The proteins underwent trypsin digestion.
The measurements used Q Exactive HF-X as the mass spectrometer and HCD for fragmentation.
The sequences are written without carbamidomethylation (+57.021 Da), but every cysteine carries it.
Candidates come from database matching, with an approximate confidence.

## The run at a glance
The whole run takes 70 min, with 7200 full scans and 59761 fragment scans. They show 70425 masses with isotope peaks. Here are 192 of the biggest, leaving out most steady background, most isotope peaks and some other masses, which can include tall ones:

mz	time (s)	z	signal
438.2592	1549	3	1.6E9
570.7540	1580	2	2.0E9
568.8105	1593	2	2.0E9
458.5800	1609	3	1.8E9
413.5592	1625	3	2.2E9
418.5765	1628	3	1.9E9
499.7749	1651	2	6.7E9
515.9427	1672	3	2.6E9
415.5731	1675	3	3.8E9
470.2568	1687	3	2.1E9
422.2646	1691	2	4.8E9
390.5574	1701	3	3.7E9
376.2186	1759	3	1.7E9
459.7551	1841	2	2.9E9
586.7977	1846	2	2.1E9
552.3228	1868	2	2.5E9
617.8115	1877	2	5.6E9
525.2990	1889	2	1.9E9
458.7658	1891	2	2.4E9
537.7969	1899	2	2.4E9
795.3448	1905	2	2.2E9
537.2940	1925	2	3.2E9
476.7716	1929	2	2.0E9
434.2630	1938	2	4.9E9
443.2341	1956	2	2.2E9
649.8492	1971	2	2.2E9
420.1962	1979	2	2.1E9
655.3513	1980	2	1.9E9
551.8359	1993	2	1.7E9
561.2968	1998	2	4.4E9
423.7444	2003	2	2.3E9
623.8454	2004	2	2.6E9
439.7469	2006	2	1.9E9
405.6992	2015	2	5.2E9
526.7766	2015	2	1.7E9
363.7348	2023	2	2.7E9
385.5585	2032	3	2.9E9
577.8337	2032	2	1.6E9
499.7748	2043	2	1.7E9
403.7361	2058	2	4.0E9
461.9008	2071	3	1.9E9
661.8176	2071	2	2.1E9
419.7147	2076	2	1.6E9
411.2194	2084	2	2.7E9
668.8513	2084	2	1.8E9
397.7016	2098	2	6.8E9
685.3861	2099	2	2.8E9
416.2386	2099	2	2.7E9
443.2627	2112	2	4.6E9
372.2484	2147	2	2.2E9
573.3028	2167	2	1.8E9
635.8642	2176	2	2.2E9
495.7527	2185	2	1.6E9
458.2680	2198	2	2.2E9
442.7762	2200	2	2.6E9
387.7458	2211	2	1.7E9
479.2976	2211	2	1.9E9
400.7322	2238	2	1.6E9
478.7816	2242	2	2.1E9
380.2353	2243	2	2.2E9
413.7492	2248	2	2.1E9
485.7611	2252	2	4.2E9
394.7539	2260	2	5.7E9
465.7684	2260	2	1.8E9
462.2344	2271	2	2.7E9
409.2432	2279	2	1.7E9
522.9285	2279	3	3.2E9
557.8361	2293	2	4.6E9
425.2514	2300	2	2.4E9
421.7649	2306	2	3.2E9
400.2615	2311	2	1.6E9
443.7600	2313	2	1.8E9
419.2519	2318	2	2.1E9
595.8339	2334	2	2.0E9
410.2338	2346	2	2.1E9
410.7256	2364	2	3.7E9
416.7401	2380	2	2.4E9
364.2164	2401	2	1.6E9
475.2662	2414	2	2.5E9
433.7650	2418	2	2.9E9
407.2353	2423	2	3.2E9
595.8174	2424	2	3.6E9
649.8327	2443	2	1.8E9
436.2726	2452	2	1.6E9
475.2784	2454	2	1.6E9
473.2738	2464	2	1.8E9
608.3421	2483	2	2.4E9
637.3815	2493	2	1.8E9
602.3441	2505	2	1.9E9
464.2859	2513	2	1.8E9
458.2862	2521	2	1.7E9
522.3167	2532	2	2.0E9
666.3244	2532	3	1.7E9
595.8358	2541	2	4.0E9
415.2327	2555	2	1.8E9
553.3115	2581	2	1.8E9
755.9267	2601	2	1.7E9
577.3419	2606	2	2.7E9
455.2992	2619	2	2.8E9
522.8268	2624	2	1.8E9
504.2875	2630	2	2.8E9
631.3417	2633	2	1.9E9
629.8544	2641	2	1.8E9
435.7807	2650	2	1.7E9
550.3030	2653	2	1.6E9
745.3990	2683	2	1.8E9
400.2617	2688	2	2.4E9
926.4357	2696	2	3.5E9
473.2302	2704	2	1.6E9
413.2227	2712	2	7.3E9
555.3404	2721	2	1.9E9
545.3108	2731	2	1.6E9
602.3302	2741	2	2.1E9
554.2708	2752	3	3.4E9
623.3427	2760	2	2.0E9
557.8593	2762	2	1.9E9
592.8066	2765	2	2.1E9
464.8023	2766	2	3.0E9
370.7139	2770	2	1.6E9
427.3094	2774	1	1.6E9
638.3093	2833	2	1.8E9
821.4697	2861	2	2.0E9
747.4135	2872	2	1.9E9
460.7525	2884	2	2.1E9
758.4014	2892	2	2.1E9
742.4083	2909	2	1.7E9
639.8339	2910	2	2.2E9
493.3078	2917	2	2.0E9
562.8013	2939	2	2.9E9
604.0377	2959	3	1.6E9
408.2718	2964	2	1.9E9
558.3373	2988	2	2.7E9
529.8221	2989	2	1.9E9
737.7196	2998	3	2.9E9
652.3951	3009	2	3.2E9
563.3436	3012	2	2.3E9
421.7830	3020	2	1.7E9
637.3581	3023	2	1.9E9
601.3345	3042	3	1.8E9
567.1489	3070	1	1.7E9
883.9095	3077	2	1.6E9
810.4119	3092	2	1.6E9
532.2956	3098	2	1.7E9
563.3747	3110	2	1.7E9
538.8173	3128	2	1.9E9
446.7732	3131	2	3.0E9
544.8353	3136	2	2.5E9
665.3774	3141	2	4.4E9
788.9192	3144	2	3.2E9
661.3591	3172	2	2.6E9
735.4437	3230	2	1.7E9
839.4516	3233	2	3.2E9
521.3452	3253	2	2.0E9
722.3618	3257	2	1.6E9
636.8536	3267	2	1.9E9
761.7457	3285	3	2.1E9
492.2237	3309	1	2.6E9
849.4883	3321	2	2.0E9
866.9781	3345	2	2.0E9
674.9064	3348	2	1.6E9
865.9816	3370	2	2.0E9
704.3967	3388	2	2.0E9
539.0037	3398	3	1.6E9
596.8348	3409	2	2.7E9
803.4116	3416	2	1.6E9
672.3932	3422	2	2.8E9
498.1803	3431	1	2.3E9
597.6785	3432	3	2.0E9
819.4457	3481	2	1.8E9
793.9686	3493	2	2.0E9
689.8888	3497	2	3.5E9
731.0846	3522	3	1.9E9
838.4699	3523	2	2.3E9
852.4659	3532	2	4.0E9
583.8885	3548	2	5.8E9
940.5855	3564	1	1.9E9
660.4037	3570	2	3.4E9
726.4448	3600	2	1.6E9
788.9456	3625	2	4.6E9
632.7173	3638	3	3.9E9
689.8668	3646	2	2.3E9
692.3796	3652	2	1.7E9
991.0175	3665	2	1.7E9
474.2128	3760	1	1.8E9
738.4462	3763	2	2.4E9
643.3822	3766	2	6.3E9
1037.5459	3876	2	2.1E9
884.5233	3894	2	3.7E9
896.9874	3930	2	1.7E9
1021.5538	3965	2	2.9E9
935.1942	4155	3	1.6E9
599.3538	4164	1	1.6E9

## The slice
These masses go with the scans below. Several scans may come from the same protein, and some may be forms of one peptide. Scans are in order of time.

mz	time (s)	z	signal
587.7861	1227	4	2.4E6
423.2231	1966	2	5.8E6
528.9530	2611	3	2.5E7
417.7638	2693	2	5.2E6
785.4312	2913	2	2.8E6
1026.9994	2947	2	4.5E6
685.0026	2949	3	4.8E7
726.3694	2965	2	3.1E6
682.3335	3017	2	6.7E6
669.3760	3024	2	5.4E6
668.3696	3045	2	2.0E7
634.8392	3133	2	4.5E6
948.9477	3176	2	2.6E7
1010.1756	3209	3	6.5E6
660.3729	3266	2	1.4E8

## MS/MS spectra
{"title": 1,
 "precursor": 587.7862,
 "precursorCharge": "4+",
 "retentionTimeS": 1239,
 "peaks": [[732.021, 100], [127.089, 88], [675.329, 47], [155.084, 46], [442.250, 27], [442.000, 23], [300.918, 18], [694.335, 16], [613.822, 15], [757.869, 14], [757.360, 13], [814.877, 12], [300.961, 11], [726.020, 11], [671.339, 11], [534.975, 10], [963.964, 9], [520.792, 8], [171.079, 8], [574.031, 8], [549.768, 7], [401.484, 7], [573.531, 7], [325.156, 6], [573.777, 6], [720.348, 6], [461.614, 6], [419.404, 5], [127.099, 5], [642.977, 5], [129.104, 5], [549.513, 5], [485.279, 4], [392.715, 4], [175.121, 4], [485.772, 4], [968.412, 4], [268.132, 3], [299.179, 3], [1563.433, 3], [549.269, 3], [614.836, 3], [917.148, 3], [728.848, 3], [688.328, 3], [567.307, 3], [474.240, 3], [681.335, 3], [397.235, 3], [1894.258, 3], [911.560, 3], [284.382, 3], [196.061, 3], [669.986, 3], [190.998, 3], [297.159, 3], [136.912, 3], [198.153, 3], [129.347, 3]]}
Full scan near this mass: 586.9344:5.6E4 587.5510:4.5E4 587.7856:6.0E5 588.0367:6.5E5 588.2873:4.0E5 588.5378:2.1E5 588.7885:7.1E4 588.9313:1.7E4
Fragment ions: none
Best candidate: no peptide assigned

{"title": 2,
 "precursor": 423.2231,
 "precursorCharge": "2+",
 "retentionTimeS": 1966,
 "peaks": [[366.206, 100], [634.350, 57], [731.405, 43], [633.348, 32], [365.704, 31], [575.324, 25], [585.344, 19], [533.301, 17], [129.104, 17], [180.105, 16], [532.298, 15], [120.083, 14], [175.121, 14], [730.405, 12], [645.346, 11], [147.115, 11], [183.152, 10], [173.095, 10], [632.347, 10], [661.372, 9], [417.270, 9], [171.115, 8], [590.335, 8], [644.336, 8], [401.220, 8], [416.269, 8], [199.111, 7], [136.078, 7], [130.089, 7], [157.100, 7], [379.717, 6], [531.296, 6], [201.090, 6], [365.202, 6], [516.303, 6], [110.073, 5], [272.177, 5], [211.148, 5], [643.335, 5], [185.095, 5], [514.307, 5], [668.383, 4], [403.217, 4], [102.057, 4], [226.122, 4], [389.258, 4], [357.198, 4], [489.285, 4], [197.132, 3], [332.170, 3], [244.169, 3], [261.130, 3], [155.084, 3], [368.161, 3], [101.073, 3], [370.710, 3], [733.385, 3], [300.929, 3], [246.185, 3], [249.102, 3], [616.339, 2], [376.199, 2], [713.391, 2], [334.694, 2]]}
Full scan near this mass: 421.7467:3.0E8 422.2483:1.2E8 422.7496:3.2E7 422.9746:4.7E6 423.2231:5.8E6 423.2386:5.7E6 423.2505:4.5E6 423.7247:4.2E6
Fragment ions: 102.06 is imm(E), 173.10 is a2+, 175.12 is y1+, 201.09 is b2+, 272.18 is y2+, 403.22 is y3+, 516.30 is y4+, 645.35 is y5+
Best candidate: AEEIMPR
Confidence: 90%
Source protein: Putative RNA methyltransferase (YfjO) (BTBSAS_10189, A0A2X0QC70)

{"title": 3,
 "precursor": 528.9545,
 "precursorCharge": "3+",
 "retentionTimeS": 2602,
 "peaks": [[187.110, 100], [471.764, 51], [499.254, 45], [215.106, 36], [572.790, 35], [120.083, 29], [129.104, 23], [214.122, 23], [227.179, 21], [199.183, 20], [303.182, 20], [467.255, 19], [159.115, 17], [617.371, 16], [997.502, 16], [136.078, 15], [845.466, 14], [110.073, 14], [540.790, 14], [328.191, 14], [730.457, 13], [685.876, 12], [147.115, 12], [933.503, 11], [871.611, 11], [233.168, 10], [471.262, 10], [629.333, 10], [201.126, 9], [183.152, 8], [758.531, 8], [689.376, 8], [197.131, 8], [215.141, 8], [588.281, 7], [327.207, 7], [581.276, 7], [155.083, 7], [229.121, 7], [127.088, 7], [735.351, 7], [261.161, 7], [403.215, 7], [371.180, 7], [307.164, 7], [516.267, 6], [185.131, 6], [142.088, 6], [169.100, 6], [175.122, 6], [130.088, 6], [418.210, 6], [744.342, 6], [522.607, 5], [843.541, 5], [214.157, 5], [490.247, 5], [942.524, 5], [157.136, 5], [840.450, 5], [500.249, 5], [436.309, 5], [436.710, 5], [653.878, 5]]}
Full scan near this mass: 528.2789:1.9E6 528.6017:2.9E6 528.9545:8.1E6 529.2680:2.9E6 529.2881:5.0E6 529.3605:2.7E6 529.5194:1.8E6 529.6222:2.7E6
Fragment ions: 110.07 is imm(H), 120.08 is imm(F), 129.10 is y1-H2O+, 130.09 is y1-NH3+, 147.12 is y1+, 187.11 is a2+, 215.11 is b2+, 328.19 is b3+, 467.26 is y8-CH4SO++, 490.25 is y8-H2O++, 499.25 is y8++, 540.79 is y9-CH4SO++, 572.79 is y9++, 629.33 is y10++, 653.88 is y11-CH4SO++, 685.88 is y11++, 933.50 is y8-CH4SO+, 997.50 is y8+
Best candidate: DVLLFPTM[Oxidation]RPHDK
Confidence: 90%
Source protein: Lysine--tRNA ligase (lysS, A0A291BXU3)
Probable second peptide in the scan: MDRLPLNYYDQR (3+), giving 175.12 is y1+, 303.18 is y2+, 418.21 is y3+, 516.27 is b4+, 581.28 is y4+, 744.34 is y5+, 840.45 is b7+

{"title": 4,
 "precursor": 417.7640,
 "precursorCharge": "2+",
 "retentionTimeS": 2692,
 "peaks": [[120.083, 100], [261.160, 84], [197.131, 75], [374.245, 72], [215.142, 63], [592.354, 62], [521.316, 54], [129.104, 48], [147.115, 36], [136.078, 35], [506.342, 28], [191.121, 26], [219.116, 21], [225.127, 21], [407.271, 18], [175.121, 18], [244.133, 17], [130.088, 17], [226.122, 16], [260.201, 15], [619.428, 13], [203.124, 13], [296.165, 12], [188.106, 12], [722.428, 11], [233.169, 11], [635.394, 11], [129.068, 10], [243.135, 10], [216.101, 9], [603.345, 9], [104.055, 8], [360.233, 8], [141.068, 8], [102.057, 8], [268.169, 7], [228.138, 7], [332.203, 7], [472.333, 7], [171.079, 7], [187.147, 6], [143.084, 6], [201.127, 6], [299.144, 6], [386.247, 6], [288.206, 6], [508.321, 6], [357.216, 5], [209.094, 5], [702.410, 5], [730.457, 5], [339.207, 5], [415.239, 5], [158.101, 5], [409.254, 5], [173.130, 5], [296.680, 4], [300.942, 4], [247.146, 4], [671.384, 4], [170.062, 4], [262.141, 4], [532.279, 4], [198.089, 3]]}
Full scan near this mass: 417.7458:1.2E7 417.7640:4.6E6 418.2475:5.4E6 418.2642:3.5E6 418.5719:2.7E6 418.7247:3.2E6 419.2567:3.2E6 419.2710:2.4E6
Fragment ions: 120.08 is imm(F), 129.10 is y1-H2O+, 130.09 is y1-NH3+, 147.12 is y1+, 188.11 is a2+, 198.09 is b2-H2O+, 216.10 is b2+, 260.20 is y2+, 360.23 is internal IVF, 407.27 is y3+, 409.25 is prec-NH3++, 506.34 is y4+, 619.43 is y5+, 671.38 is b6-NH3+
Best candidate: NTIVFIK
Confidence: 99%
Source protein: Putative RNA methyltransferase (YfjO) (BTBSAS_10189, A0A2X0QC70)

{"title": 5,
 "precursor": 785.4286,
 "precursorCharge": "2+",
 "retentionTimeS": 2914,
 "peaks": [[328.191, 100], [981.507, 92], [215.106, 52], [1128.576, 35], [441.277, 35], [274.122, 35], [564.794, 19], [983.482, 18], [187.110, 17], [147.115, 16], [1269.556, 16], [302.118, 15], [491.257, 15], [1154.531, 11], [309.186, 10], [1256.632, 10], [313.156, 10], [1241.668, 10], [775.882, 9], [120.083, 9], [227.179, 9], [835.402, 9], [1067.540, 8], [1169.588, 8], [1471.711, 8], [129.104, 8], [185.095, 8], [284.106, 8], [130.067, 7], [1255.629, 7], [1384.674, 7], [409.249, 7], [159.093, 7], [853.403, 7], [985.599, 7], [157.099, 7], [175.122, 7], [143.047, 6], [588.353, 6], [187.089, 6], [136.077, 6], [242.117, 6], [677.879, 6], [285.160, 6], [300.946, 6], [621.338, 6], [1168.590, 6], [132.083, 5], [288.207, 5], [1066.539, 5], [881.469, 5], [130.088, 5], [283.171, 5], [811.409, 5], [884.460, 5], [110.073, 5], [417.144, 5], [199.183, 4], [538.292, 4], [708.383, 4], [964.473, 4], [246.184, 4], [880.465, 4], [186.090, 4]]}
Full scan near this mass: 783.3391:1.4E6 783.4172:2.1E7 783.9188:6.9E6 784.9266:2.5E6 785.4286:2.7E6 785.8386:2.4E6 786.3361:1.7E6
Fragment ions: 110.07 is imm(H), 120.08 is imm(F), 129.10 is y1-H2O+, 130.09 is y1-NH3+, 147.12 is y1+, 187.11 is a2+, 199.18 is internal LL-CO, 215.11 is b2+, 227.18 is internal LL, 328.19 is b3+, 441.28 is b4+, 491.26 is y8++, 564.79 is y9++, 588.35 is b5+, 621.34 is y10++, 677.88 is y11++, 884.46 is y7+, 964.47 is y8-NH3+, 981.51 is y8+, 1128.58 is y9+, 1241.67 is y10+
Best candidate: DVLLFPTMRPHDK via the M+1 peak
Confidence: 90%
Source protein: Lysine--tRNA ligase (lysS, A0A291BXU3)

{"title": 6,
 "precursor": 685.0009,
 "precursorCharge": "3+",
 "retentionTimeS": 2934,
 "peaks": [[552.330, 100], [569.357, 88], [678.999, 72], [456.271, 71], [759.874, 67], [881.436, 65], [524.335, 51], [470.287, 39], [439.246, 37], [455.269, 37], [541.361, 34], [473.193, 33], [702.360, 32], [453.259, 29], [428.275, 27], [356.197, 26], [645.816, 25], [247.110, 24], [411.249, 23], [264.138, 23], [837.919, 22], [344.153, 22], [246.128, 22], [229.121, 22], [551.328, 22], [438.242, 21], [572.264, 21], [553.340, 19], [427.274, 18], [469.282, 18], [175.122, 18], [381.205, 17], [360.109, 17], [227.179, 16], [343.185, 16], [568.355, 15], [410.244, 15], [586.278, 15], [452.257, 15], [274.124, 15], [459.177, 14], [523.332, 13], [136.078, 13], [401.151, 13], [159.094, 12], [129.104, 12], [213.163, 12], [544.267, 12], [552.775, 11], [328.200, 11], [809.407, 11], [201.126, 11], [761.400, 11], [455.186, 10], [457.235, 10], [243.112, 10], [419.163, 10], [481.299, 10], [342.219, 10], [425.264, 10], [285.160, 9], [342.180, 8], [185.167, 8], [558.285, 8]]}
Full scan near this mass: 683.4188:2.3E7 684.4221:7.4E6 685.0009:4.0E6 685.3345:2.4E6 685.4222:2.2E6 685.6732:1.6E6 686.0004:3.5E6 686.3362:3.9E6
Fragment ions: 136.08 is imm(Y), 159.09 is imm(W), 175.12 is y1+, 264.14 is a2+, 274.12 is b2-H2O+, 381.21 is y6++, 419.16 is b4-NH3+, 544.27 is y9-NH3++, 552.78 is y9++, 645.82 is y10++, 679.00 is prec-H2O+++, 702.36 is y11++, 759.87 is y12++, 761.40 is y6+, 809.41 is y13++, 837.92 is y14++, 881.44 is y15++
Best candidate: QYSGVDLWEVDTEEARR
Confidence: 99%
Source protein: Lysine--tRNA ligase (lysS, A0A291BXU3)

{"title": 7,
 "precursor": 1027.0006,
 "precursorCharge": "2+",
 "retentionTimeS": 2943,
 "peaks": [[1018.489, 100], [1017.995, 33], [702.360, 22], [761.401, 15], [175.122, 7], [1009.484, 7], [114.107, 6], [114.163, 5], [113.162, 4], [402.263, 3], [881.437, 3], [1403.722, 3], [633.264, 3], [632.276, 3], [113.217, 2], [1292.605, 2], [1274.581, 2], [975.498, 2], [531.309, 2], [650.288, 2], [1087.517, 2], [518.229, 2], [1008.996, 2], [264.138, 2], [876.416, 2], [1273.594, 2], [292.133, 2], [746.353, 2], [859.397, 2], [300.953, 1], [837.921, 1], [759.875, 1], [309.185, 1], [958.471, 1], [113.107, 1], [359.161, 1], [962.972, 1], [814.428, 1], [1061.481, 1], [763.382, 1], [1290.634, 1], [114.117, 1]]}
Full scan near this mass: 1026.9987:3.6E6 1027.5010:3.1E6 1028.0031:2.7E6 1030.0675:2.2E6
The same neutral mass as scan 6, in a different charge state and at about the same time. The peaks in common include scan 6's y1+, y6+, y11++, y12++, y14++ and y15++.
Fragment ions: 175.12 is y1+, 264.14 is a2+, 292.13 is b2+, 359.16 is internal SGVD, 402.26 is y3+, 518.23 is b5-NH3+, 531.31 is y4+, 632.28 is b6-H2O+, 633.26 is b6-NH3+, 650.29 is b6+, 702.36 is y11++, 746.35 is b7-NH3+, 759.88 is y12++, 761.40 is y6+, 837.92 is y14++, 859.40 is y7-NH3+, 881.44 is y15++, 958.47 is y8-NH3+, 962.97 is y16++, 975.50 is y8+, 1018.00 is prec-H2O++, 1018.49 is prec-NH3++, 1061.48 is b9-NH3+, 1087.52 is y9-NH3+, 1273.59 is y10-NH3+, 1274.58 is b11-H2O+, 1290.63 is y10+, 1292.61 is b11+, 1403.72 is y11+
Best candidate: QYSGVDLWEVDTEEARR
Confidence: 99%
Source protein: Lysine--tRNA ligase (lysS, A0A291BXU3)

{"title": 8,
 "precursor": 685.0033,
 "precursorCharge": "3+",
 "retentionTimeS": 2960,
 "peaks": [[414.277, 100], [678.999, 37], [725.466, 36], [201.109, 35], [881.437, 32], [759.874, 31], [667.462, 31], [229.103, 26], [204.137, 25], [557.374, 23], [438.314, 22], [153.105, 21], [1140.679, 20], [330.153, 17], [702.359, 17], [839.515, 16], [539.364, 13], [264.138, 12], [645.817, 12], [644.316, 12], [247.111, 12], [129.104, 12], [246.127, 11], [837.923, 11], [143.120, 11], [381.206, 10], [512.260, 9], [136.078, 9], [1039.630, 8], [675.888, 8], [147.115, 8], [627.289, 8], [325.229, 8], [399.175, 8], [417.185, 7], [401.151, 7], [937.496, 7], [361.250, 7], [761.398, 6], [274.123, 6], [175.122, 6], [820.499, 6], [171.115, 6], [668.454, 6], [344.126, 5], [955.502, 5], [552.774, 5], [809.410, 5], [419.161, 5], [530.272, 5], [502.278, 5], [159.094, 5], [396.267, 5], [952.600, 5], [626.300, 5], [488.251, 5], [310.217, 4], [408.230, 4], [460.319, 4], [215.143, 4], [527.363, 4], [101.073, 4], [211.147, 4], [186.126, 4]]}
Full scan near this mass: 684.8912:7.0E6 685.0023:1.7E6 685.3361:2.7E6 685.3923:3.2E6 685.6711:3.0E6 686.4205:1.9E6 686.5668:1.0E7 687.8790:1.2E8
The same neutral mass as scan 7, at another charge and at about the same time. The peaks in common include that scan's y1+, y6+, y11++, y12++, y14++ and y15++.
Fragment ions: 101.07 is a1+, 136.08 is imm(Y), 159.09 is imm(W), 175.12 is y1+, 264.14 is a2+, 274.12 is b2-H2O+, 381.21 is y6++, 419.16 is b4-NH3+, 488.25 is y8++, 552.77 is y9++, 645.82 is y10++, 679.00 is prec-H2O+++, 702.36 is y11++, 759.87 is y12++, 761.40 is y6+, 809.41 is y13++, 837.92 is y14++, 881.44 is y15++
Best candidate: QYSGVDLWEVDTEEARR
Confidence: 99%
Source protein: Lysine--tRNA ligase (lysS, A0A291BXU3)

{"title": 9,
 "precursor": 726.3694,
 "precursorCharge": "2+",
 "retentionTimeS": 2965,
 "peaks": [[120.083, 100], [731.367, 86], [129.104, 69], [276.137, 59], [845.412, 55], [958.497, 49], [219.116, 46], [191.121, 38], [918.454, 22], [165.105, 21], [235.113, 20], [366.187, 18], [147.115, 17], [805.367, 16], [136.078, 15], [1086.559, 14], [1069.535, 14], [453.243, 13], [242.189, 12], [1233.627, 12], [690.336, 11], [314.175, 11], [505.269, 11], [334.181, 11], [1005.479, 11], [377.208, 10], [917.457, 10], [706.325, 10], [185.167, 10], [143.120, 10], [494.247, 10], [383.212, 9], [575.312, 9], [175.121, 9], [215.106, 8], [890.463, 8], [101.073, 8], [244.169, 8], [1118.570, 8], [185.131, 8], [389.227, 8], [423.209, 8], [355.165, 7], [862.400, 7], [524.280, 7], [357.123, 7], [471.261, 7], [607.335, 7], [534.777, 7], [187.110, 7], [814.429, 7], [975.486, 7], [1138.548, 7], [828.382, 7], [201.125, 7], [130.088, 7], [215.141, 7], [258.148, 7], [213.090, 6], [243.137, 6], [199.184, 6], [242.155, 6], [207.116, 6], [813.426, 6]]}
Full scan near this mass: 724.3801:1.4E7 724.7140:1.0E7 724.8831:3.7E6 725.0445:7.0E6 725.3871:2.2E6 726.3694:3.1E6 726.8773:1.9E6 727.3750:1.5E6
Fragment ions: 101.07 is imm(Q), 120.08 is imm(F), 129.10 is y1-H2O+, 130.09 is y1-NH3+, 147.12 is y1+, 191.12 is a2+, 219.12 is b2+, 242.16 is internal QL, 258.15 is y2-H2O+, 276.14 is internal FQ, 355.17 is internal PEQ, 366.19 is b3+, 377.21 is y3+, 389.23 is internal FQL, 423.21 is y7++, 494.25 is b4+, 505.27 is y4+, 534.78 is y9-H2O++, 607.34 is b5+, 731.37 is y6+, 828.38 is y7-NH3+, 845.41 is y7+, 958.50 is y8+, 1069.54 is y9-NH3+, 1086.56 is y9+, 1233.63 is y10+
Best candidate: AFFQLNPEQTEK
Confidence: 99%
Source protein: Putative RNA methyltransferase (YfjO) (BTBSAS_10189, A0A2X0QC70)

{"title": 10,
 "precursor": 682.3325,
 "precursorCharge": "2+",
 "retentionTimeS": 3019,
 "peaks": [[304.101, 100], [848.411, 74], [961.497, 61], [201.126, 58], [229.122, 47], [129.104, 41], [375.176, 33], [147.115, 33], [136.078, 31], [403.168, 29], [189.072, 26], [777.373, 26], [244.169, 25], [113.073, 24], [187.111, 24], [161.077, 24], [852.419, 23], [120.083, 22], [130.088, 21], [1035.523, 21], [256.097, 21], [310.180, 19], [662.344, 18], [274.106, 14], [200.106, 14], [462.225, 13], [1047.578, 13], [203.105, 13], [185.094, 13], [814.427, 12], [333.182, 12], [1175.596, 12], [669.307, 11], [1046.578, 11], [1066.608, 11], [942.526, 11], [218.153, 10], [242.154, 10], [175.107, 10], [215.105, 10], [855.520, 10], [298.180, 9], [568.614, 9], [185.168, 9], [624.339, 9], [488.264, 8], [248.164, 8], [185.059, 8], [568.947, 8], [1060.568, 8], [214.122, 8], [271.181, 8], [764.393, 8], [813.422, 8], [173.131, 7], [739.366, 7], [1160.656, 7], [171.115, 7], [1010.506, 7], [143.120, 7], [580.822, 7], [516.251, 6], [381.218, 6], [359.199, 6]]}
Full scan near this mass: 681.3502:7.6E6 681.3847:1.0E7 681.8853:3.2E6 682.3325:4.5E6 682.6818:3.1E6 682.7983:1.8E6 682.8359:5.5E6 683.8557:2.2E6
Fragment ions: 129.10 is y1-H2O+, 130.09 is y1-NH3+, 147.12 is y1+, 161.08 is a2+, 187.11 is internal DV-CO, 189.07 is b2+, 201.13 is y2-NH3+, 215.11 is internal DV, 218.15 is y2+, 256.10 is internal ADS-H2O, 274.11 is internal ADS, 304.10 is b3+, 333.18 is y3+, 375.18 is a4+, 403.17 is b4+, 462.23 is y4+, 488.26 is a5+, 516.25 is b5+, 662.34 is y6+, 777.37 is y7+, 848.41 is y8+, 961.50 is y9+, 1060.57 is y10+, 1175.60 is y11+
Best candidate: GMDVIADSIEDAK
Confidence: 99%
Source protein: Putative RNA methyltransferase (YfjO) (BTBSAS_10189, A0A2X0QC70)

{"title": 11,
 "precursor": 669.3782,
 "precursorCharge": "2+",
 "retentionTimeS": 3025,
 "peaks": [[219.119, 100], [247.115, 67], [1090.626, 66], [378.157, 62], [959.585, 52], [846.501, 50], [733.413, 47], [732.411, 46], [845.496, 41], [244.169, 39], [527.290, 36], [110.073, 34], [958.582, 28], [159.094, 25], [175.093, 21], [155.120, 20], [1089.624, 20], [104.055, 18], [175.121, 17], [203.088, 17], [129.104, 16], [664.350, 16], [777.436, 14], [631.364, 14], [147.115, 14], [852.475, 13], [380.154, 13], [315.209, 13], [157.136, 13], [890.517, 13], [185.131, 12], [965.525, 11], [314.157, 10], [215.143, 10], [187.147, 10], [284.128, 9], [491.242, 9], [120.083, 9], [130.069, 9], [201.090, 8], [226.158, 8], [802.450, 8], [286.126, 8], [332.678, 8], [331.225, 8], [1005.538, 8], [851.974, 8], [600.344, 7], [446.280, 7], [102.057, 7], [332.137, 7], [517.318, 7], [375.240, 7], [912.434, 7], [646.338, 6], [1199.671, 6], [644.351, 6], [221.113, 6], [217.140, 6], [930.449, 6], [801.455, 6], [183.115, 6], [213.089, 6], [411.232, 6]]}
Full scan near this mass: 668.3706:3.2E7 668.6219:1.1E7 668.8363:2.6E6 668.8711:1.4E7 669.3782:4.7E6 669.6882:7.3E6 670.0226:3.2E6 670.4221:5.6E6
Fragment ions: 104.06 is imm(M), 175.12 is y1+, 183.12 is b2-CH4SO+, 219.12 is a2+, 247.12 is b2+, 314.16 is b3-CH4SO+, 375.24 is y3+, 378.16 is b3+, 446.28 is y4+, 491.24 is b4+, 517.32 is y5+, 631.36 is y6+, 732.41 is y7+, 733.41 is y7+ M+1, 845.50 is y8+, 846.50 is y8+ M+1, 958.58 is y9+, 959.59 is y9+ M+1, 1089.62 is y10+, 1090.63 is y10+ M+1
Best candidate: M[Oxidation]VMLLTNAASIR via the M+2 peak
Confidence: 90%
Source protein: Lysine--tRNA ligase (lysS, A0A291BXU3)

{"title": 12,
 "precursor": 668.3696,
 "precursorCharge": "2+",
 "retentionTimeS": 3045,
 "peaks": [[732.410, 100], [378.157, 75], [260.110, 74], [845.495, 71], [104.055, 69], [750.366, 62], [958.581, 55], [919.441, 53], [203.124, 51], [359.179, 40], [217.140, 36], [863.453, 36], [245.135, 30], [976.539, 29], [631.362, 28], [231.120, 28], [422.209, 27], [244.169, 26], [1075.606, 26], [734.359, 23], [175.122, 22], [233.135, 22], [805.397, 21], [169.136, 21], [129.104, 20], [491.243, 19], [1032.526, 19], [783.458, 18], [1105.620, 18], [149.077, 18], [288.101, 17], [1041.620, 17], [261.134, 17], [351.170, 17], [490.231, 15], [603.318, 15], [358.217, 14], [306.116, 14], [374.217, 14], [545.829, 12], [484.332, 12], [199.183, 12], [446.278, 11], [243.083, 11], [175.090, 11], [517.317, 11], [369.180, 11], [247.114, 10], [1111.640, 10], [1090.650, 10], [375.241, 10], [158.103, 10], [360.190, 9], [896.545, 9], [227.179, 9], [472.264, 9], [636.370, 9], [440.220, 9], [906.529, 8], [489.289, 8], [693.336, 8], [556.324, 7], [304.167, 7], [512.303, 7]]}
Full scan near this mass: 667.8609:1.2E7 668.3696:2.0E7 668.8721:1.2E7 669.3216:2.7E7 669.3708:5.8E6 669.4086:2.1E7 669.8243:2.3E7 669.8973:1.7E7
Fragment ions: 104.06 is imm(M), 175.12 is y1+, 203.12 is a2+, 231.12 is b2+, 358.22 is y3-NH3+, 374.22 is internal M[Oxidation]LL, 375.24 is y3+, 378.16 is b3+, 446.28 is y4+, 491.24 is b4+, 517.32 is y5+, 631.36 is y6+, 636.37 is prec-CH4SO++, 732.41 is y7+, 845.50 is y8+, 958.58 is y9+, 1041.62 is y10-CH4SO+, 1105.62 is y10+
Best candidate: MVM[Oxidation]LLTNAASIR
Confidence: 98%
Source protein: Lysine--tRNA ligase (lysS, A0A291BXU3)
Probable second peptide in the scan: SSMINAMLGEER (2+), giving 304.17 is y2+, 306.12 is b3+, 490.23 is y4+, 603.32 is y5+, 734.36 is y6+, 805.40 is y7+, 919.44 is y8+, 1032.53 is y9+

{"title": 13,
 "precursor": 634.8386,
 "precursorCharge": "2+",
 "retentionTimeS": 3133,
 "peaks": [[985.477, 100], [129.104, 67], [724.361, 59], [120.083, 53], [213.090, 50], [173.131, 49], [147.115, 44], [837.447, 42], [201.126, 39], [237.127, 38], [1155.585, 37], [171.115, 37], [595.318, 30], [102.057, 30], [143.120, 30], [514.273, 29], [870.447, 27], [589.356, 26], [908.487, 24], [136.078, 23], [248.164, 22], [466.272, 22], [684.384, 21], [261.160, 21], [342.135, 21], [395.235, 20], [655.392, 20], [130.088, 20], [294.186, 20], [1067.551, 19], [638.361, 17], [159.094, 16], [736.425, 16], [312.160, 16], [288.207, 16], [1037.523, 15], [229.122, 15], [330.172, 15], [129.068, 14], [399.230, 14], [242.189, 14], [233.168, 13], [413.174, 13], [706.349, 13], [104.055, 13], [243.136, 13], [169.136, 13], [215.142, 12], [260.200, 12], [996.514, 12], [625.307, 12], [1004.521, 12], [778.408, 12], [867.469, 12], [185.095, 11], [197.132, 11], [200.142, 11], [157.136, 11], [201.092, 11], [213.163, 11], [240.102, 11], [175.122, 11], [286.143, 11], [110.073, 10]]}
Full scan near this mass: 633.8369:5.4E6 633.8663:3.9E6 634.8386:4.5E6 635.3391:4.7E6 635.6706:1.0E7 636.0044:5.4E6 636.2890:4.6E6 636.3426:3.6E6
Fragment ions: 102.06 is imm(E), 120.08 is imm(F), 129.10 is y1-H2O+, 130.09 is y1-NH3+, 136.08 is imm(Y), 143.12 is a2+, 147.12 is y1+, 171.12 is b2+, 286.14 is internal GIN[Deamidated], 294.19 is y2+, 399.23 is b4+, 514.27 is y4+, 684.38 is y6+, 870.45 is y8+, 985.48 is y9+, 1155.59 is y11+
Best candidate: IGIN[Deamidated]GEGIGYFK
Confidence: 98%
Source protein: Putative RNA methyltransferase (YfjO) (BTBSAS_10189, A0A2X0QC70)

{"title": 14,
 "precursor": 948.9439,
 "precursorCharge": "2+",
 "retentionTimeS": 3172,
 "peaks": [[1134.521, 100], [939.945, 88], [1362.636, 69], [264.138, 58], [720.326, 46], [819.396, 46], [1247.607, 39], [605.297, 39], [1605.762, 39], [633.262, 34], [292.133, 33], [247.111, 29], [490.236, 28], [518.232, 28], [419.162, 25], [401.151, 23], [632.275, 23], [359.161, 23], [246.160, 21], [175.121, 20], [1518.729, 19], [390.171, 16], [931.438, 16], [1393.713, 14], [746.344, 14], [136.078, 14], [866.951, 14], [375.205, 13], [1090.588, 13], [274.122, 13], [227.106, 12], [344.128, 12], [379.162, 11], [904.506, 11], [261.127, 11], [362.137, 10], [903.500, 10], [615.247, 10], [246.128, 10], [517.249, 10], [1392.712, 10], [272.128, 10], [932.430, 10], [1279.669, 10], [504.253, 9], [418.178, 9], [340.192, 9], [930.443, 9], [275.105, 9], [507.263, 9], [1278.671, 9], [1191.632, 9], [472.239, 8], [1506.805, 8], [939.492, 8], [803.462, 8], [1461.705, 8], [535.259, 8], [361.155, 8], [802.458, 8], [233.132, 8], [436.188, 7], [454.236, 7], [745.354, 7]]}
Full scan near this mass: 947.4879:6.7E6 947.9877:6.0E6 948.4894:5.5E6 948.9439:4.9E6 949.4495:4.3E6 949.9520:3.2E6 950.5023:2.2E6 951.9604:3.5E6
Relative to scan 7, this peptide measures about 156.11 Da lighter. The peaks in common include that scan's b2+ and y1+. Shifted by that mass: that scan's y4+ to 375.21 (y3+ here), y6+ to 605.30 (y5+ here), y8+ to 819.40 (y7+ here), y10+ to 1134.52 (y9+ here), y11+ to 1247.61 (y10+ here).
Fragment ions: 136.08 is imm(Y), 175.12 is y1+, 246.16 is y2+, 264.14 is a2+, 272.13 is internal GVD, 274.12 is b2-H2O+, 275.11 is b2-NH3+, 292.13 is b2+, 359.16 is internal SGVD, 361.16 is b3-H2O+, 362.14 is b3-NH3+, 375.21 is y3+, 418.18 is b4-H2O+, 419.16 is b4-NH3+, 436.19 is b4+, 504.25 is y4+, 507.26 is a5+, 517.25 is b5-H2O+, 518.23 is b5-NH3+, 535.26 is b5+, 605.30 is y5+, 632.28 is b6-H2O+, 633.26 is b6-NH3+, 720.33 is y6+, 745.35 is b7-H2O+, 746.34 is b7-NH3+, 819.40 is y7+, 931.44 is b8-H2O+, 932.43 is b8-NH3+, 939.95 is prec-H2O++, 1134.52 is y9+, 1247.61 is y10+, 1362.64 is y11+, 1461.71 is y12+, 1518.73 is y13+, 1605.76 is y14+
Best candidate: QYSGVDLWEVDTEEAR
Confidence: 90%
Source protein: Lysine--tRNA ligase (lysS, A0A291BXU3)

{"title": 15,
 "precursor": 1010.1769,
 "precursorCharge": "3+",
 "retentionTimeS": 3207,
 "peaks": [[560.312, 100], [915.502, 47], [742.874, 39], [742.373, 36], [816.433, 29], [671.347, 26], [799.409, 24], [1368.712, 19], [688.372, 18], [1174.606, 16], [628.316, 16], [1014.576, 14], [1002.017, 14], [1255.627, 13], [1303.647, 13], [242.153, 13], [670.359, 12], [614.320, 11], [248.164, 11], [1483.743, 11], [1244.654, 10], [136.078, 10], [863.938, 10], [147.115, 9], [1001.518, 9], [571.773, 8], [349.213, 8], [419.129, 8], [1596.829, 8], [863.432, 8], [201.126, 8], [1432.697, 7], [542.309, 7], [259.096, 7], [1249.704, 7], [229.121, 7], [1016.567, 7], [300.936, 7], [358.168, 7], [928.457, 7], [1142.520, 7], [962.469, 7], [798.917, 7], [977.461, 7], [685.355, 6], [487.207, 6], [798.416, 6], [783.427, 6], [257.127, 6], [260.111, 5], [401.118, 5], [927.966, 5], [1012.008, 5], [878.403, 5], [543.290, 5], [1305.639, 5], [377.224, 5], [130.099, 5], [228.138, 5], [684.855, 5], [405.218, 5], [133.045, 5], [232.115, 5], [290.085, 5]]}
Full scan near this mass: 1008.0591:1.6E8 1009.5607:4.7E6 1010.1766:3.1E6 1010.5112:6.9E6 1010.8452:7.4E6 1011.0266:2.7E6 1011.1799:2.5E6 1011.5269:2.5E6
Fragment ions: 133.05 is imm(C(cam)), 136.08 is imm(Y), 147.12 is y1+, 201.13 is internal ID-CO, 228.14 is internal VQ, 229.12 is internal ID, 232.12 is internal CV-CO, 242.15 is b3+, 248.16 is y2+, 257.13 is internal QQ, 259.10 is internal EE, 260.11 is internal CV, 290.09 is internal EC, 349.21 is y3+, 358.17 is internal DIE, 377.22 is a4+, 401.12 is internal EEC-H2O, 405.22 is b4+, 419.13 is internal EEC, 543.29 is y5-NH3+, 560.31 is y5+, 571.77 is b10++, 628.32 is b11++, 670.36 is y6-H2O+, 671.35 is y6-NH3+, 684.86 is b12++, 685.36 is b12++ M+1, 688.37 is y6+, 742.37 is b13++, 742.87 is b13++ M+1, 798.42 is y7-H2O+, 798.92 is b14++, 799.41 is y7-NH3+, 816.43 is y7+, 863.43 is b15++, 863.94 is b15++ M+1, 915.50 is y8+, 927.97 is b16++, 1014.58 is y9+, 1174.61 is y10+, 1255.63 is b11+, 1303.65 is y11+, 1368.71 is b12+, 1432.70 is y12+, 1483.74 is b13+, 1596.83 is b14+
Best candidate: AGLYQQESHQLIDIEECVVQQPNTTK
Confidence: 99%
Source protein: Putative RNA methyltransferase (YfjO) (BTBSAS_10189, A0A2X0QC70)

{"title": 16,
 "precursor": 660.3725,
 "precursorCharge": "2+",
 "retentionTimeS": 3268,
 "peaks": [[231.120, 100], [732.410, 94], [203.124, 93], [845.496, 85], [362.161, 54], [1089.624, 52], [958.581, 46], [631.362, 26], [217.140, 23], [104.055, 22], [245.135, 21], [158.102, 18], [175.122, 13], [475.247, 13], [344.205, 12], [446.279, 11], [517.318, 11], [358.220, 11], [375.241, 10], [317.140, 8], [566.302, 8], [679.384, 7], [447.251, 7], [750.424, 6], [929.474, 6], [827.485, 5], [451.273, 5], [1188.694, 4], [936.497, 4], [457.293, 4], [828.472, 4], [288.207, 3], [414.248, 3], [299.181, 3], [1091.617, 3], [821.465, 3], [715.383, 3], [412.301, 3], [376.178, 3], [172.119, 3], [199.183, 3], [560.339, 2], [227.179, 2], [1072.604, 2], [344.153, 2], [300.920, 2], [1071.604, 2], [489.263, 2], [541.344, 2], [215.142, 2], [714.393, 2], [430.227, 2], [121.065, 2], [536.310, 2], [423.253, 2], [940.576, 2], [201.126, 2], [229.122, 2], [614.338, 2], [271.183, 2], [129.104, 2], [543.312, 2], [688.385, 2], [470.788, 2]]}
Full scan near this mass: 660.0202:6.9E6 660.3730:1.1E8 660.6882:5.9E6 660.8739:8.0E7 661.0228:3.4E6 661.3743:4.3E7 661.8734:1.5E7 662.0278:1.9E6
Relative to scan 12, the neutral mass is about 15.99 Da lighter. Recurring here: scan 12's y1+, y3+, y4+, y5+, y6+, y7+, y8+ and y9+. Moved by the same mass: that scan's b3+ to 362.16, b4+ to 475.25, y10+ to 1089.62.
Fragment ions: 104.06 is imm(M), 175.12 is y1+, 199.18 is internal LL-CO, 201.13 is internal SI, 203.12 is a2+, 215.14 is internal LT, 217.14 is internal ML-CO, 227.18 is internal LL, 231.12 is b2+, 245.14 is internal ML, 271.18 is y2-NH3+, 288.21 is y2+, 344.15 is b3-H2O+, 344.21 is internal VML, 358.22 is internal MLL, 362.16 is b3+, 375.24 is y3+, 414.25 is y8-H2O++, 423.25 is y8++, 446.28 is y4+, 447.25 is a4+, 457.29 is internal VMLL, 470.79 is y9-H2O++, 475.25 is b4+, 517.32 is y5+, 536.31 is y10-H2O++, 614.34 is y6-NH3+, 631.36 is y6+, 714.39 is y7-H2O+, 715.38 is y7-NH3+, 732.41 is y7+, 827.49 is y8-H2O+, 828.47 is y8-NH3+, 845.50 is y8+, 940.58 is y9-H2O+, 958.58 is y9+, 1071.60 is y10-H2O+, 1072.60 is y10-NH3+, 1089.62 is y10+, 1188.69 is y11+
Best candidate: MVMLLTNAASIR
Confidence: 99%
Source protein: Lysine--tRNA ligase (lysS, A0A291BXU3)

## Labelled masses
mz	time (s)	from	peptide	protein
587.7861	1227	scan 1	no label	-
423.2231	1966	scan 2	AEEIMPR	Putative RNA methyltransferase (YfjO) (A0A2X0QC70)
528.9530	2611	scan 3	DVLLFPTM[Oxidation]RPHDK	lysS
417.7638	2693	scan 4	NTIVFIK	Putative RNA methyltransferase (YfjO) (A0A2X0QC70)
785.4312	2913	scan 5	DVLLFPTMRPHDK via the M+1 peak	lysS
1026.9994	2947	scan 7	QYSGVDLWEVDTEEARR	lysS
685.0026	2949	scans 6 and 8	QYSGVDLWEVDTEEARR	lysS
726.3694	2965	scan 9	AFFQLNPEQTEK	Putative RNA methyltransferase (YfjO) (A0A2X0QC70)
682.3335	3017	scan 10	GMDVIADSIEDAK	Putative RNA methyltransferase (YfjO) (A0A2X0QC70)
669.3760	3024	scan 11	M[Oxidation]VMLLTNAASIR via the M+2 peak	lysS
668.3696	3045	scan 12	MVM[Oxidation]LLTNAASIR	lysS
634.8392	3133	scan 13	IGIN[Deamidated]GEGIGYFK	Putative RNA methyltransferase (YfjO) (A0A2X0QC70)
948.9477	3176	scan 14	QYSGVDLWEVDTEEAR	lysS
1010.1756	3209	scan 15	AGLYQQESHQLIDIEECVVQQPNTTK	Putative RNA methyltransferase (YfjO) (A0A2X0QC70)
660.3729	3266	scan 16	MVMLLTNAASIR	lysS

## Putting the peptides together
- Scans 2, 4, 9, 10, 13 and 15: 6 peptides of Putative RNA methyltransferase (YfjO) (BTBSAS_10189, A0A2X0QC70). These scans cover residues 23-41, 153-178, 290-301, 341-353 and 371-377 of its 461 residues.
- Scans 3, 5, 6, 7, 8, 11, 12, 14 and 16: 4 peptides of Lysine--tRNA ligase (lysS, A0A291BXU3). These scans cover residues 337-353 and 482-506 of its 506 residues.